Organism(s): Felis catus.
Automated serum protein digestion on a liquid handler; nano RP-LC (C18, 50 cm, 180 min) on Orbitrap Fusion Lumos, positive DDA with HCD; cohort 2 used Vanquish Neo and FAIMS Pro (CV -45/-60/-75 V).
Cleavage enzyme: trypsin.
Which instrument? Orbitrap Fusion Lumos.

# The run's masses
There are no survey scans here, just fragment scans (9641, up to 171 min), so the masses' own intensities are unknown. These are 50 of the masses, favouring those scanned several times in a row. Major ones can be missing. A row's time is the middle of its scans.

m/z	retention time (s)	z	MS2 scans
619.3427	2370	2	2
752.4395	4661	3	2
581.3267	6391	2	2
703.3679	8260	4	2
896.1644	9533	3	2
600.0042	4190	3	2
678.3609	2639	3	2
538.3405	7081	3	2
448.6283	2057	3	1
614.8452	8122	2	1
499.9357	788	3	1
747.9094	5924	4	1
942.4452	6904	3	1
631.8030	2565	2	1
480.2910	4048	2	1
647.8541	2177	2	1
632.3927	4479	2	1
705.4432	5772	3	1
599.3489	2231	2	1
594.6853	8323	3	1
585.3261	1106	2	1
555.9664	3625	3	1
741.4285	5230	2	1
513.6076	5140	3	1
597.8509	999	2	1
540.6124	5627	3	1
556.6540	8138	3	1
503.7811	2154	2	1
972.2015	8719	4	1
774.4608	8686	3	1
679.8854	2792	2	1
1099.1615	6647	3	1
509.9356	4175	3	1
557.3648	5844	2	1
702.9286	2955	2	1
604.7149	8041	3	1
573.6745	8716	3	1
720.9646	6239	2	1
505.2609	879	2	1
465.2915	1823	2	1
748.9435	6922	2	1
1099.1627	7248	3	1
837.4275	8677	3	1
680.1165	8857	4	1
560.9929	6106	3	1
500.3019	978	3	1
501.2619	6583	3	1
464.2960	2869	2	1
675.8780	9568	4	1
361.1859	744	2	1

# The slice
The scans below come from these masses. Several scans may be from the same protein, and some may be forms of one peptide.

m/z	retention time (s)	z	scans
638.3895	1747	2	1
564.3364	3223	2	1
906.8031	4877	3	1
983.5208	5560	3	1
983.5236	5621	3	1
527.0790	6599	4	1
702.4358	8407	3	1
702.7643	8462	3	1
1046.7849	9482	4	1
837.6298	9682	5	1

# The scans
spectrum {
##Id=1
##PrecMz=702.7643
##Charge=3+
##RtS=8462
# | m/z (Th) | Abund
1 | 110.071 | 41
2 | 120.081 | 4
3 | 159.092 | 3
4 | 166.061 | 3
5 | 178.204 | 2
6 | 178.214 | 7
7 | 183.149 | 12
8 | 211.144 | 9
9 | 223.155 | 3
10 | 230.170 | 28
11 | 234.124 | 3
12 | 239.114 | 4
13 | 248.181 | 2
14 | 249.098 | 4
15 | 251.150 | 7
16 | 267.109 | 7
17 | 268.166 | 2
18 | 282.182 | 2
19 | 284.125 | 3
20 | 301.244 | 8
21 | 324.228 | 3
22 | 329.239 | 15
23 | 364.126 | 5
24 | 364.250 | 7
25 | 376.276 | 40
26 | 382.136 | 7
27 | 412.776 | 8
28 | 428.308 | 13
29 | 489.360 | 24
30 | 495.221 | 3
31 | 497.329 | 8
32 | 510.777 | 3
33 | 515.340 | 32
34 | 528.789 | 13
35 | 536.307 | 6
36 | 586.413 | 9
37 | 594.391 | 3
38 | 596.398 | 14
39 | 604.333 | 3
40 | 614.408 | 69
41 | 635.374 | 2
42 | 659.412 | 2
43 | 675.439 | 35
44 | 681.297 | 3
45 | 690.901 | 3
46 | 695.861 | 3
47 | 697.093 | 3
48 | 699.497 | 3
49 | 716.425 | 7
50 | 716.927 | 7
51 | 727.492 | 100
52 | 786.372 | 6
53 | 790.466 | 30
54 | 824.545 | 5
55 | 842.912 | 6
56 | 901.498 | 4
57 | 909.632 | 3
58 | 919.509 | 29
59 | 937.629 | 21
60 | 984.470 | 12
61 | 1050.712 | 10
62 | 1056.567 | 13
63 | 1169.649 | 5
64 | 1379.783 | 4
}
Proposed sequence: (+229.16)-VVSVLPILHQ(+0.98)DWLK(+229.16) (prob. 99%)
Matched peaks: 110.071 [immonium H] | 159.092 [immonium W] | 183.149 [LP-CO internal] | 211.144 [LP internal] | 223.155 [LH-CO internal] | 230.170 [whole tag] | 239.114 [HQ(+0.98)-CO internal] | 251.150 [LH internal] | 267.109 [HQ(+0.98) internal] | 301.244 [a1] | 324.228 [LPI internal] | 329.239 [b1] | 376.276 [y1] | 382.136 [HQ(+0.98)D internal] | 428.308 [b2] | 489.360 [y2] | 495.221 [LHQ(+0.98)D internal] | 497.329 [b3-H2O] | 515.340 [b3] | 528.789 [y6 2+] | 586.413 [a4] | 594.391 [b9 2+] | 596.398 [b4-H2O] | 614.408 [b4] | 675.439 [y3] | 697.093 [parent-NH3 3+] | 699.497 [a5] | 716.425 [b11 2+] | 716.927 [b11 2+ iso1] | 727.492 [b5] | 790.466 [y4] | 824.545 [b6] | 901.498 [y5-H2O] | 909.632 [a7] | 919.509 [y5] | 937.629 [b7] | 1050.712 [b8] | 1056.567 [y6] | 1169.649 [y7] | 1379.783 [y9]

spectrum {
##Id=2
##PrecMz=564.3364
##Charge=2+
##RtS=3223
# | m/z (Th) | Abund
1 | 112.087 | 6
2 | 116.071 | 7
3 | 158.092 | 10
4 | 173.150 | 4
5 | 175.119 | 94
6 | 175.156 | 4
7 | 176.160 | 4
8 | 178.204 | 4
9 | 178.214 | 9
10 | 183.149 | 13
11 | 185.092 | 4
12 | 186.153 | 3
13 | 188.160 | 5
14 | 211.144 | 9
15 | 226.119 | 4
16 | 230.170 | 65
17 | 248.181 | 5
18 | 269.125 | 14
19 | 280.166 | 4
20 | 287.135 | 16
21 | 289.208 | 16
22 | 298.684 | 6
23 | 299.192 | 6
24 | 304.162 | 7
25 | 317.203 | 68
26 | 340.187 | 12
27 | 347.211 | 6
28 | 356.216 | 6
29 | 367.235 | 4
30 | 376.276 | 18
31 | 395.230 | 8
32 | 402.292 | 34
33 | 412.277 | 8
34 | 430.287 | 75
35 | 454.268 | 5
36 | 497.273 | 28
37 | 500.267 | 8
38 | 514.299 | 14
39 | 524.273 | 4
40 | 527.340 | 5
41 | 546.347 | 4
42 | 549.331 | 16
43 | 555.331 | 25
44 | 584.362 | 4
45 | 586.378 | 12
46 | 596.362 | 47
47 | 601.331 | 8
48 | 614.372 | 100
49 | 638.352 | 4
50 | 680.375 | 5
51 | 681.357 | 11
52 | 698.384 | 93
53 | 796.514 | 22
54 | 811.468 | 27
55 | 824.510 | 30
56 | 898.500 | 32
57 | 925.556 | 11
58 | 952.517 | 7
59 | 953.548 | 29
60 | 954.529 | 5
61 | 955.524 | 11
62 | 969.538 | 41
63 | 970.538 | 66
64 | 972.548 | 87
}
Proposed sequence: (+229.16)-SLPSPIER (prob. 85%); else anything else (prob. 15%)
Matched peaks: 112.087 [immonium R-NH3] | 158.092 [y1-NH3] | 175.119 [y1] | 183.149 [LP-CO internal] | 185.092 [PS internal] | 211.144 [LP internal] | 230.170 [whole tag] | 287.135 [y2-NH3] | 289.208 [a1] | 304.162 [y2] | 317.203 [b1] | 340.187 [PIE internal] | 395.230 [LPSP internal] | 402.292 [a2] | 412.277 [b2-H2O] | 430.287 [b2] | 497.273 [y4-NH3] | 514.299 [y4] | 524.273 [PSPIE internal] | 527.340 [b3] | 555.331 [parent-H2O 2+] | 586.378 [a4] | 596.362 [b4-H2O] | 601.331 [y5] | 614.372 [b4] | 680.375 [y6-H2O] | 681.357 [y6-NH3] | 698.384 [y6] | 796.514 [a6] | 811.468 [y7] | 824.510 [b6] | 925.556 [a7] | 953.548 [b7]

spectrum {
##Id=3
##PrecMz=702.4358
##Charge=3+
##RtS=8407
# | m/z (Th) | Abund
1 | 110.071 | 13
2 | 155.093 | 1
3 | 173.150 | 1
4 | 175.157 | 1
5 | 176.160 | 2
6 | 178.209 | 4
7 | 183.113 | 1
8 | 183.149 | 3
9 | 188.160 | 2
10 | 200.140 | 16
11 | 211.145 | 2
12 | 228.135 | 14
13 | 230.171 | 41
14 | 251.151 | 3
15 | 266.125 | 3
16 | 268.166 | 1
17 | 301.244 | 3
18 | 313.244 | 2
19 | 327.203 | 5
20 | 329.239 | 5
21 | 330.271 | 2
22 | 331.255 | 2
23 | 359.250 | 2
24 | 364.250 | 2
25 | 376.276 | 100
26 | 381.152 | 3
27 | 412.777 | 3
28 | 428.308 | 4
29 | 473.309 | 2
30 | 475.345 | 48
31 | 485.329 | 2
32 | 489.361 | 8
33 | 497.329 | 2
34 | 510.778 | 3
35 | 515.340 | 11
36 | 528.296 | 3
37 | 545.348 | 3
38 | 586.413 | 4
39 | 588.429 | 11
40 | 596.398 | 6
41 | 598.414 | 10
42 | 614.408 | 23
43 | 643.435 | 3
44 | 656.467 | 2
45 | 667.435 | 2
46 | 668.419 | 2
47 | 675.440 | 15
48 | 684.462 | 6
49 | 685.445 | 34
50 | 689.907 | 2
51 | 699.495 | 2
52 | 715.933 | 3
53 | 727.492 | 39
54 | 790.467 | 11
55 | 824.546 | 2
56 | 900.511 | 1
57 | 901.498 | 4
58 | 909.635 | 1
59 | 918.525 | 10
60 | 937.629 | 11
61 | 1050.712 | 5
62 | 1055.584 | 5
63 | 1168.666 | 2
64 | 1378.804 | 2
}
Relative to scan 1, this peptide measures about 0.99 Da lighter. Shared peaks include that scan's b5, b6, b7, b8, y1, y2, y3 and y4. Moved by the same mass, divided by the ion's charge: scan 1's b11 2+ to 715.933, y5 to 918.525, y6 to 1055.584, y6 2+ to 528.296, y7 to 1168.666.
Proposed sequence: (+229.16)-VVSVLPILHQDWLK(+229.16) (prob. 99%)
Matched peaks: 110.071 [immonium H] | 183.149 [LP-CO internal] | 211.145 [LP internal] | 230.171 [whole tag] | 251.151 [LH internal] | 266.125 [HQ internal] | 301.244 [a1] | 329.239 [b1] | 359.250 [y1-NH3] | 376.276 [y1] | 381.152 [HQD internal] | 428.308 [b2] | 489.361 [y2] | 497.329 [b3-H2O] | 515.340 [b3] | 528.296 [y6 2+] | 586.413 [a4] | 596.398 [b4-H2O] | 614.408 [b4] | 675.440 [y3] | 689.907 [y9 2+] | 699.495 [a5] | 715.933 [b11 2+] | 727.492 [b5] | 790.467 [y4] | 824.546 [b6] | 900.511 [y5-H2O] | 901.498 [y5-NH3] | 909.635 [a7] | 918.525 [y5] | 937.629 [b7] | 1050.712 [b8] | 1055.584 [y6] | 1168.666 [y7] | 1378.804 [y9]

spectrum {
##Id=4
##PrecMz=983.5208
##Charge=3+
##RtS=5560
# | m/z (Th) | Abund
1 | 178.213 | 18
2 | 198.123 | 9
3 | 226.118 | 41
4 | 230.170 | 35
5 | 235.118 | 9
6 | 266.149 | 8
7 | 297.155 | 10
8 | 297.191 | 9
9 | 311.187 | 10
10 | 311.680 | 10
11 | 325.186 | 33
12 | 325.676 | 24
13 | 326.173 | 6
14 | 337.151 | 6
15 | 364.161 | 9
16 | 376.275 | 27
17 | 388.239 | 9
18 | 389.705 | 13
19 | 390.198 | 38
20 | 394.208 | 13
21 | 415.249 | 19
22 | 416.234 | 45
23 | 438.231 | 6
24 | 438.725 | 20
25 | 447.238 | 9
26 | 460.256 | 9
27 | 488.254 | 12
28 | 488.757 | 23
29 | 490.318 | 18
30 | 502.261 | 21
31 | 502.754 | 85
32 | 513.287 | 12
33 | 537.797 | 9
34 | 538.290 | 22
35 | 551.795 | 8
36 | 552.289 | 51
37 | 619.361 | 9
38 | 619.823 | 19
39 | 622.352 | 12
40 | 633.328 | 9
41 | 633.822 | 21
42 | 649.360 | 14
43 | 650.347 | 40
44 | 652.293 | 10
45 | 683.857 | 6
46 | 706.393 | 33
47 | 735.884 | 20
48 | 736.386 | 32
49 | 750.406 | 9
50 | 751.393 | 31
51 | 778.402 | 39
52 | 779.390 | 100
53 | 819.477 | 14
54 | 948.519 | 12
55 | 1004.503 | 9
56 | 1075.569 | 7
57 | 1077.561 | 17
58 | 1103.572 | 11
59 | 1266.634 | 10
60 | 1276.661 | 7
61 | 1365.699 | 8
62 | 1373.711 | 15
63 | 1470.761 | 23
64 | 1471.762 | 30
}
Proposed sequence: (+229.16)-GQ(+0.98)PHEPQVYVLPPAQEELSENK(+229.16) (prob. 95%)
Matched peaks: 198.123 [PQ-CO internal] | 226.118 [PQ internal] | 230.170 [whole tag] | 235.118 [PH internal] | 266.149 [PPA internal] | 297.155 [PAQ internal] | 325.186 [PQV internal] | 325.676 [b4 2+] | 364.161 [Q(+0.98)PH internal] | 376.275 [y1] | 388.239 [a2] | 390.198 [b5 2+] | 394.208 [PPAQ internal] | 416.234 [b2] | 438.725 [b6 2+] | 488.254 [PQVY internal] | 490.318 [y2] | 502.754 [b7 2+] | 513.287 [b3] | 552.289 [b8 2+] | 619.361 [y3] | 622.352 [a4] | 633.822 [b9 2+] | 650.347 [b4] | 652.293 [PPAQEE internal] | 706.393 [y4] | 735.884 [y11 2+] | 736.386 [y11 2+ iso1] | 751.393 [a5] | 779.390 [b5] | 819.477 [y5] | 948.519 [y6] | 1004.503 [b7] | 1075.569 [a8] | 1077.561 [y7] | 1103.572 [b8] | 1266.634 [b9] | 1276.661 [y9] | 1365.699 [b10] | 1373.711 [y10] | 1470.761 [y11] | 1471.762 [y11 iso1]

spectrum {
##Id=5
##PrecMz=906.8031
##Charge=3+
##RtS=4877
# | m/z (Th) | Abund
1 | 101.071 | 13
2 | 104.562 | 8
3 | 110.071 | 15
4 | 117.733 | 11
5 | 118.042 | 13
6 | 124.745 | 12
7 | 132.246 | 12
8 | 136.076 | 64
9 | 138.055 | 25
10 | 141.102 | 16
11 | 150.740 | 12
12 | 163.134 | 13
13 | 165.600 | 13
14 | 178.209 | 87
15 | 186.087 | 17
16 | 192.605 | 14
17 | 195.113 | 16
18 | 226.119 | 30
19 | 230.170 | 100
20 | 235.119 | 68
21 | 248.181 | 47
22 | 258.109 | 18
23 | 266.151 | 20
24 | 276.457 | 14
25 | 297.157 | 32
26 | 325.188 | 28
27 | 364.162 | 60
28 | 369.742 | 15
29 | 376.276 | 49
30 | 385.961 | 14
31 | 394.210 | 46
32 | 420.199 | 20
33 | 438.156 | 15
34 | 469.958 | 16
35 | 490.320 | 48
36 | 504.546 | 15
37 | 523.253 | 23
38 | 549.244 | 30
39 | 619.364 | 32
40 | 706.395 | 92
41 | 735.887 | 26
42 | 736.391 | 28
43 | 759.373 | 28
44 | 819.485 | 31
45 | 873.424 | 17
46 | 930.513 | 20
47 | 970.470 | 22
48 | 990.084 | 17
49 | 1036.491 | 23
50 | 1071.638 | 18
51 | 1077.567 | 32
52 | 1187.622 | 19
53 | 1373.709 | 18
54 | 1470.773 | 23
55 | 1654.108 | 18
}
Relative to scan 4, the neutral mass is about 230.15 Da lighter. Shared peaks include scan 4's y2, y3, y4, y5, y7, y10, y11 and y11 2+. Moved by the same mass: that scan's b4 to 420.199, b5 to 549.244, b8 to 873.424, b9 to 1036.491.
Proposed sequence: GQPHEPQVYVLPPAQEELSENK(+229.16) (prob. 99%)
Matched peaks: 101.071 [immonium Q] | 110.071 [immonium H] | 136.076 [immonium Y] | 186.087 [b2] | 230.170 [whole tag] | 266.151 [PPA internal] | 297.157 [PAQ internal] | 325.188 [PQV internal] | 364.162 [PHE internal] | 376.276 [y1] | 394.210 [PPAQ internal] | 420.199 [b4] | 490.320 [y2] | 523.253 [PPAQE internal] | 549.244 [b5] | 619.364 [y3] | 706.395 [y4] | 735.887 [y11 2+] | 736.391 [y11 2+ iso1] | 819.485 [y5] | 873.424 [b8] | 930.513 [y6-H2O] | 1036.491 [b9] | 1077.567 [y7] | 1187.622 [y8-H2O] | 1373.709 [y10] | 1470.773 [y11]

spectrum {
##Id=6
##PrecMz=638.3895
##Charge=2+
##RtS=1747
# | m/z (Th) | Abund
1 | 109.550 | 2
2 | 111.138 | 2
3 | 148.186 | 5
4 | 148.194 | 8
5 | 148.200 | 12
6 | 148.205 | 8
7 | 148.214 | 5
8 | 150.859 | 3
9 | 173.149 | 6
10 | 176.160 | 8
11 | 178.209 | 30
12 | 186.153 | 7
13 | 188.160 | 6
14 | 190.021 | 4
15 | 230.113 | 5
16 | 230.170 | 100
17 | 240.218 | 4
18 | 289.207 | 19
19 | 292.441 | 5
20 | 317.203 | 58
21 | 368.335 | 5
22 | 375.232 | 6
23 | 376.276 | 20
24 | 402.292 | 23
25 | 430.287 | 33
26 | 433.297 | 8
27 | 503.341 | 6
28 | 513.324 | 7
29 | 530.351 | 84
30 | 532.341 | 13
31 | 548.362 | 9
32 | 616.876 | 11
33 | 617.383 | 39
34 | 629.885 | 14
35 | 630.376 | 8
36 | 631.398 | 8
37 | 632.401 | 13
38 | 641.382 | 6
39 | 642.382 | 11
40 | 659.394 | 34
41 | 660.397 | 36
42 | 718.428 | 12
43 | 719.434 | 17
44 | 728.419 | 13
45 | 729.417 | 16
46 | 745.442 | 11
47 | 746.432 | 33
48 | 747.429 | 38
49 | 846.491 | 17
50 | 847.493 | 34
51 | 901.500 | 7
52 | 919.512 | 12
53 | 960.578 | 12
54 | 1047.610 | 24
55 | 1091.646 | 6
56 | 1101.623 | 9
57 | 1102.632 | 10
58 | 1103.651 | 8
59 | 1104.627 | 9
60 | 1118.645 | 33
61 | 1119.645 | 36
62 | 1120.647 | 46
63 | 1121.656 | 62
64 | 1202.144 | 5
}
Proposed sequence: (+229.16)-SLTQSPGK(+229.16) (prob. 99%)
Matched peaks: 230.170 [whole tag] | 289.207 [a1] | 317.203 [b1] | 376.276 [y1] | 402.292 [a2] | 430.287 [b2] | 433.297 [y2] | 503.341 [a3] | 513.324 [b3-H2O] | 530.351 [y3] | 617.383 [y4] | 631.398 [a4] | 641.382 [b4-H2O] | 659.394 [b4] | 718.428 [a5] | 728.419 [b5-H2O] | 745.442 [y5] | 746.432 [b5] | 846.491 [y6]

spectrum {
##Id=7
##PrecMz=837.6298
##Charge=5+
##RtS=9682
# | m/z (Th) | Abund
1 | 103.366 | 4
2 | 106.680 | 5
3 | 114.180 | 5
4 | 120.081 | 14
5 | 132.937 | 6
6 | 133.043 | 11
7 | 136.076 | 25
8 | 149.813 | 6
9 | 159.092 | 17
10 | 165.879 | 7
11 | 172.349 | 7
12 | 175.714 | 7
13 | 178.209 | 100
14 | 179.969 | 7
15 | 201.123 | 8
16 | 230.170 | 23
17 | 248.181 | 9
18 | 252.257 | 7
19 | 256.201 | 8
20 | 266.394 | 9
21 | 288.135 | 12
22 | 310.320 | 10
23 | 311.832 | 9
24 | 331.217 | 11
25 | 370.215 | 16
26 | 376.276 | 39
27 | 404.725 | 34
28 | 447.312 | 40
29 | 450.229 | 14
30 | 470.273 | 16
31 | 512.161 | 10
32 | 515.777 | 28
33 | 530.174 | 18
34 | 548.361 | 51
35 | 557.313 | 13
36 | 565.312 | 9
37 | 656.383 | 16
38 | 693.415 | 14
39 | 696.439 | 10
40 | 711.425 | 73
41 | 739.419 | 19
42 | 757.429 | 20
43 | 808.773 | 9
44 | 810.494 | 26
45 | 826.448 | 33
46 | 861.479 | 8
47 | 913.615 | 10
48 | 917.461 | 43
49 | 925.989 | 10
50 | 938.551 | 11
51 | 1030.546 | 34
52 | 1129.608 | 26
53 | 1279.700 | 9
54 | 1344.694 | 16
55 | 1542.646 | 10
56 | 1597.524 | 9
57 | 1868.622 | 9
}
Proposed sequence: (+229.16)-TPEVTC(+57.02)LVVDLGPDDSDVQITWFVDNTQVYTAK(+229.16) (prob. 90%)
Matched peaks: 120.081 [immonium F] | 133.043 [immonium C(cam)] | 136.076 [immonium Y] | 159.092 [immonium W] | 201.123 [VT internal] | 230.170 [whole tag] | 288.135 [TW internal] | 331.217 [b1] | 376.276 [y1] | 447.312 [y2] | 530.174 [PDDSD internal] | 548.361 [y3] | 557.313 [b3] | 656.383 [b4] | 693.415 [y4-H2O] | 711.425 [y4] | 739.419 [b5-H2O] | 757.429 [b5] | 810.494 [y5] | 917.461 [b6] | 938.551 [y6] | 1030.546 [b7] | 1129.608 [b8]

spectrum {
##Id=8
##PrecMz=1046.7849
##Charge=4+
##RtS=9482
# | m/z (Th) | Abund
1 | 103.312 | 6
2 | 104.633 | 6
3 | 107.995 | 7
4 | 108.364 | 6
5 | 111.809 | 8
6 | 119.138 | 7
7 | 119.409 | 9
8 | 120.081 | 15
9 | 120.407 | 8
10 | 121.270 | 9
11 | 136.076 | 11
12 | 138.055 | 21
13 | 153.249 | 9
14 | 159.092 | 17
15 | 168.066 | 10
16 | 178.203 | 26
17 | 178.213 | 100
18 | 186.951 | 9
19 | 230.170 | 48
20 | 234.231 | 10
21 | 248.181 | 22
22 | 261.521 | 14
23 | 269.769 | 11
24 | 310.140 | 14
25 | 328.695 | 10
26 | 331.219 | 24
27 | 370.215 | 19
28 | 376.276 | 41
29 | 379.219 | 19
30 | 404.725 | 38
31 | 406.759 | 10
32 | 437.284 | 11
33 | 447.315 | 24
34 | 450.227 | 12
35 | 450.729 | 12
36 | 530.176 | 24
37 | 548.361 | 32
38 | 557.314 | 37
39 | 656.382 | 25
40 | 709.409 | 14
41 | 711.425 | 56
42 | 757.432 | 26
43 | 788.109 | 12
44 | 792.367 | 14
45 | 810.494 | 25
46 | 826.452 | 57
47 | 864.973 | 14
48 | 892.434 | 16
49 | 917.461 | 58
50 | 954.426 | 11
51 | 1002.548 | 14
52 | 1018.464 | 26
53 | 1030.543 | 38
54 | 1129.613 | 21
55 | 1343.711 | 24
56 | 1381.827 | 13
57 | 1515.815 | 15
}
The same neutral mass as scan 7, in a different charge state, but 3 min earlier. Recurring here: that scan's b6, b7, b8, y1, y2, y3, y4 and y5.
Proposed sequence: (+229.16)-TPEVTC(+57.02)LVVDLGPDDSDVQITWFVDNTQVYTAK(+229.16) (prob. 90%)
Matched peaks: 120.081 [immonium F] | 136.076 [immonium Y] | 159.092 [immonium W] | 230.170 [whole tag] | 331.219 [b1] | 376.276 [y1] | 447.315 [y2] | 530.176 [PDDSD internal] | 548.361 [y3] | 557.314 [b3] | 656.382 [b4] | 711.425 [y4] | 757.432 [b5] | 810.494 [y5] | 917.461 [b6] | 1002.548 [a7] | 1030.543 [b7] | 1129.613 [b8] | 1343.711 [b10]

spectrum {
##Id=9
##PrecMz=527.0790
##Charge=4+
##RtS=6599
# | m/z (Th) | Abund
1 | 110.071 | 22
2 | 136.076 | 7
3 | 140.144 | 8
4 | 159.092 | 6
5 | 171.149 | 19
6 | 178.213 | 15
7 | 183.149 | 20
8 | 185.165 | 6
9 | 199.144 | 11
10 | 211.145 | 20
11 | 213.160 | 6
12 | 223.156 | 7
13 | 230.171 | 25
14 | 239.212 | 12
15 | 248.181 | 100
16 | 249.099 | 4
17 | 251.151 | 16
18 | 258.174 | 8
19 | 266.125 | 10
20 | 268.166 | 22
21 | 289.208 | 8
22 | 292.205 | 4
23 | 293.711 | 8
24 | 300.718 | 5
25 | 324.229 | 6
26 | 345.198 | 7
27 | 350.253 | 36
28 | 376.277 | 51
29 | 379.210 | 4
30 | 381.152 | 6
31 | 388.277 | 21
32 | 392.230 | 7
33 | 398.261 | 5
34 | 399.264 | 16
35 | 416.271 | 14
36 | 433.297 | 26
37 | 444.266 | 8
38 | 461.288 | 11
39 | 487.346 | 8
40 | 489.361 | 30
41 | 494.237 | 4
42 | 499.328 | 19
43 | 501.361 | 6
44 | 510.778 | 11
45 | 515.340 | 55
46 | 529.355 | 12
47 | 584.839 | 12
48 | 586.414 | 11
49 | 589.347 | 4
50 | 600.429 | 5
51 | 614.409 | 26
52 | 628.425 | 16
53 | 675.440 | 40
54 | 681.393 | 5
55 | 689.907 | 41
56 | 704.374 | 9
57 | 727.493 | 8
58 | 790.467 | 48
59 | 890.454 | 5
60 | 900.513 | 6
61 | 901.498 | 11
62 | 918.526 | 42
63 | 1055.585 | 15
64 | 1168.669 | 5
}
The same neutral mass as scan 3, in a different charge state, but 30 min earlier. Shared peaks include that scan's y1, y2, y3, y4, y5, y6, y7 and y9 2+.
Proposed sequence: (+229.16)-VVSVLPILHQDWLK(+229.16) (prob. 90%); else (+229.16)-VSVVLPILHQDWLK(+229.16) (prob. 10%)
The peaks leave doubt about the order of one residue pair.
Matched peaks (first sequence): 110.071 [immonium H] | 159.092 [immonium W] | 183.149 [LP-CO internal] | 185.165 [VL-CO internal] | 211.145 [LP internal] | 213.160 [VL internal] | 223.156 [LH-CO internal] | 230.171 [whole tag] | 251.151 [LH internal] | 266.125 [HQ internal] | 324.229 [LPI internal] | 376.277 [y1] | 379.210 [LHQ internal] | 381.152 [HQD internal] | 399.264 [VSVL internal] | 461.288 [PILH internal] | 487.346 [a3] | 489.361 [y2] | 494.237 [LHQD internal] | 515.340 [b3] | 584.839 [y7 2+] | 586.414 [a4] | 589.347 [PILHQ internal] | 614.409 [b4] | 675.440 [y3] | 681.393 [y9-NH3 2+] | 689.907 [y9 2+] | 704.374 [PILHQD internal] | 727.493 [b5] | 790.467 [y4] | 900.513 [y5-H2O] | 901.498 [y5-NH3] | 918.526 [y5] | 1055.585 [y6] | 1168.669 [y7]

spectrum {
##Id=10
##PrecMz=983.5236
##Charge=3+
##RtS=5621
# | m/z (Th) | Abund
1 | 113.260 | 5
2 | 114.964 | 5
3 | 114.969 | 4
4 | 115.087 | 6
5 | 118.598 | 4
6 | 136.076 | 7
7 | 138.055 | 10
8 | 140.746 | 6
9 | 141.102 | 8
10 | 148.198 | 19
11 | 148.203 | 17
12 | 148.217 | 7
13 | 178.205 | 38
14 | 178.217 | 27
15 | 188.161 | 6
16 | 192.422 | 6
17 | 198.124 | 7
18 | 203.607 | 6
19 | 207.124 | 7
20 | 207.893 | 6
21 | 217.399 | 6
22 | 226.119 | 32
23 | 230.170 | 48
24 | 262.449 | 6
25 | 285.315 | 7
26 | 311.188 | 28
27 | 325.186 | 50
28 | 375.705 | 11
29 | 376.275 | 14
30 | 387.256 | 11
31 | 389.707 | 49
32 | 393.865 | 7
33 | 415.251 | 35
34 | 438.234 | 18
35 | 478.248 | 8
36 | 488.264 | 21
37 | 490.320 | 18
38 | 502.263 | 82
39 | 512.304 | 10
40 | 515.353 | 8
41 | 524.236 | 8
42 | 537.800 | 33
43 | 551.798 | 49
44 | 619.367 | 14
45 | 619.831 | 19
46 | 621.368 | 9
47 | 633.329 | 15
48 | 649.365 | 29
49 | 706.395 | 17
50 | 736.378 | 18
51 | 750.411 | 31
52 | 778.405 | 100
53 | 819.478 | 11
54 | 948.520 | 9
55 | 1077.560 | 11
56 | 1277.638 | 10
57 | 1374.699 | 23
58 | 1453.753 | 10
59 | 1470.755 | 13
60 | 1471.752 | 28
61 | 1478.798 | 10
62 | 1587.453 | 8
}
Same precursor as scan 4. A modification may sit on another residue here, which would move the fragments between the two sites. The peaks in common include that scan's y1, y2, y3, y4, y5, y6 and y7.
Proposed sequence: (+229.16)-GQPHEPQVYVLPPAQ(+0.98)EELSENK(+229.16) (prob. 95%)
Matched peaks: 136.076 [immonium Y] | 198.124 [QP-CO internal] | 226.119 [QP internal] | 230.170 [whole tag] | 325.186 [b4 2+] | 376.275 [y1] | 387.256 [a2] | 389.707 [b5 2+] | 415.251 [b2] | 438.234 [b6 2+] | 490.320 [y2] | 502.263 [b7 2+] | 512.304 [b3] | 524.236 [PPAQ(+0.98)E internal] | 551.798 [b8 2+] | 619.367 [y3] | 621.368 [a4] | 633.329 [b9 2+] | 649.365 [b4] | 706.395 [y4] | 736.378 [y11 2+] | 750.411 [a5] | 778.405 [b5] | 819.478 [y5] | 948.520 [y6] | 1077.560 [y7] | 1277.638 [y9] | 1374.699 [y10] | 1453.753 [y11-H2O] | 1471.752 [y11]

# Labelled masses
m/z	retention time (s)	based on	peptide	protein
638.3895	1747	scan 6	(+229.16)-SLTQSPGK(+229.16)	Ig-like domain-containing protein (A0ABI7Y1J8)
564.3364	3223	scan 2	(+229.16)-SLPSPIER	Ig-like domain-containing protein (A0ABI7Y1J8)
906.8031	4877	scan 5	GQPHEPQVYVLPPAQEELSENK(+229.16)	Ig-like domain-containing protein (A0ABI7Y1J8)
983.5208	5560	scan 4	(+229.16)-GQ(+0.98)PHEPQVYVLPPAQEELSENK(+229.16)	Ig-like domain-containing protein (A0ABI7Y1J8)
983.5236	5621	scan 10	(+229.16)-GQPHEPQVYVLPPAQ(+0.98)EELSENK(+229.16)	Ig-like domain-containing protein (A0ABI7Y1J8)
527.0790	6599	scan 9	(+229.16)-VVSVLPILHQDWLK(+229.16)	Ig-like domain-containing protein (A0ABI7Y1J8)
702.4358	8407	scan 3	(+229.16)-VVSVLPILHQDWLK(+229.16)	Ig-like domain-containing protein (A0ABI7Y1J8)
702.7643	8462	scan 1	(+229.16)-VVSVLPILHQ(+0.98)DWLK(+229.16)	Ig-like domain-containing protein (A0ABI7Y1J8)
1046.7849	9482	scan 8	(+229.16)-TPEVTC(+57.02)LVVDLGPDDSDVQITWFVDNTQVYTAK(+229.16)	Ig-like domain-containing protein (A0ABI7Y1J8)
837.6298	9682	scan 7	(+229.16)-TPEVTC(+57.02)LVVDLGPDDSDVQITWFVDNTQVYTAK(+229.16)	Ig-like domain-containing protein (A0ABI7Y1J8)

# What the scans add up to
- Scans 1, 2, 3, 4, 5, 6, 7, 8, 9 and 10: 5 peptides of Ig-like domain-containing protein (A0ABI7Y1J8). These scans cover residues 278-310, 324-337, 349-356, 363-384 and 464-471 of its 471 residues.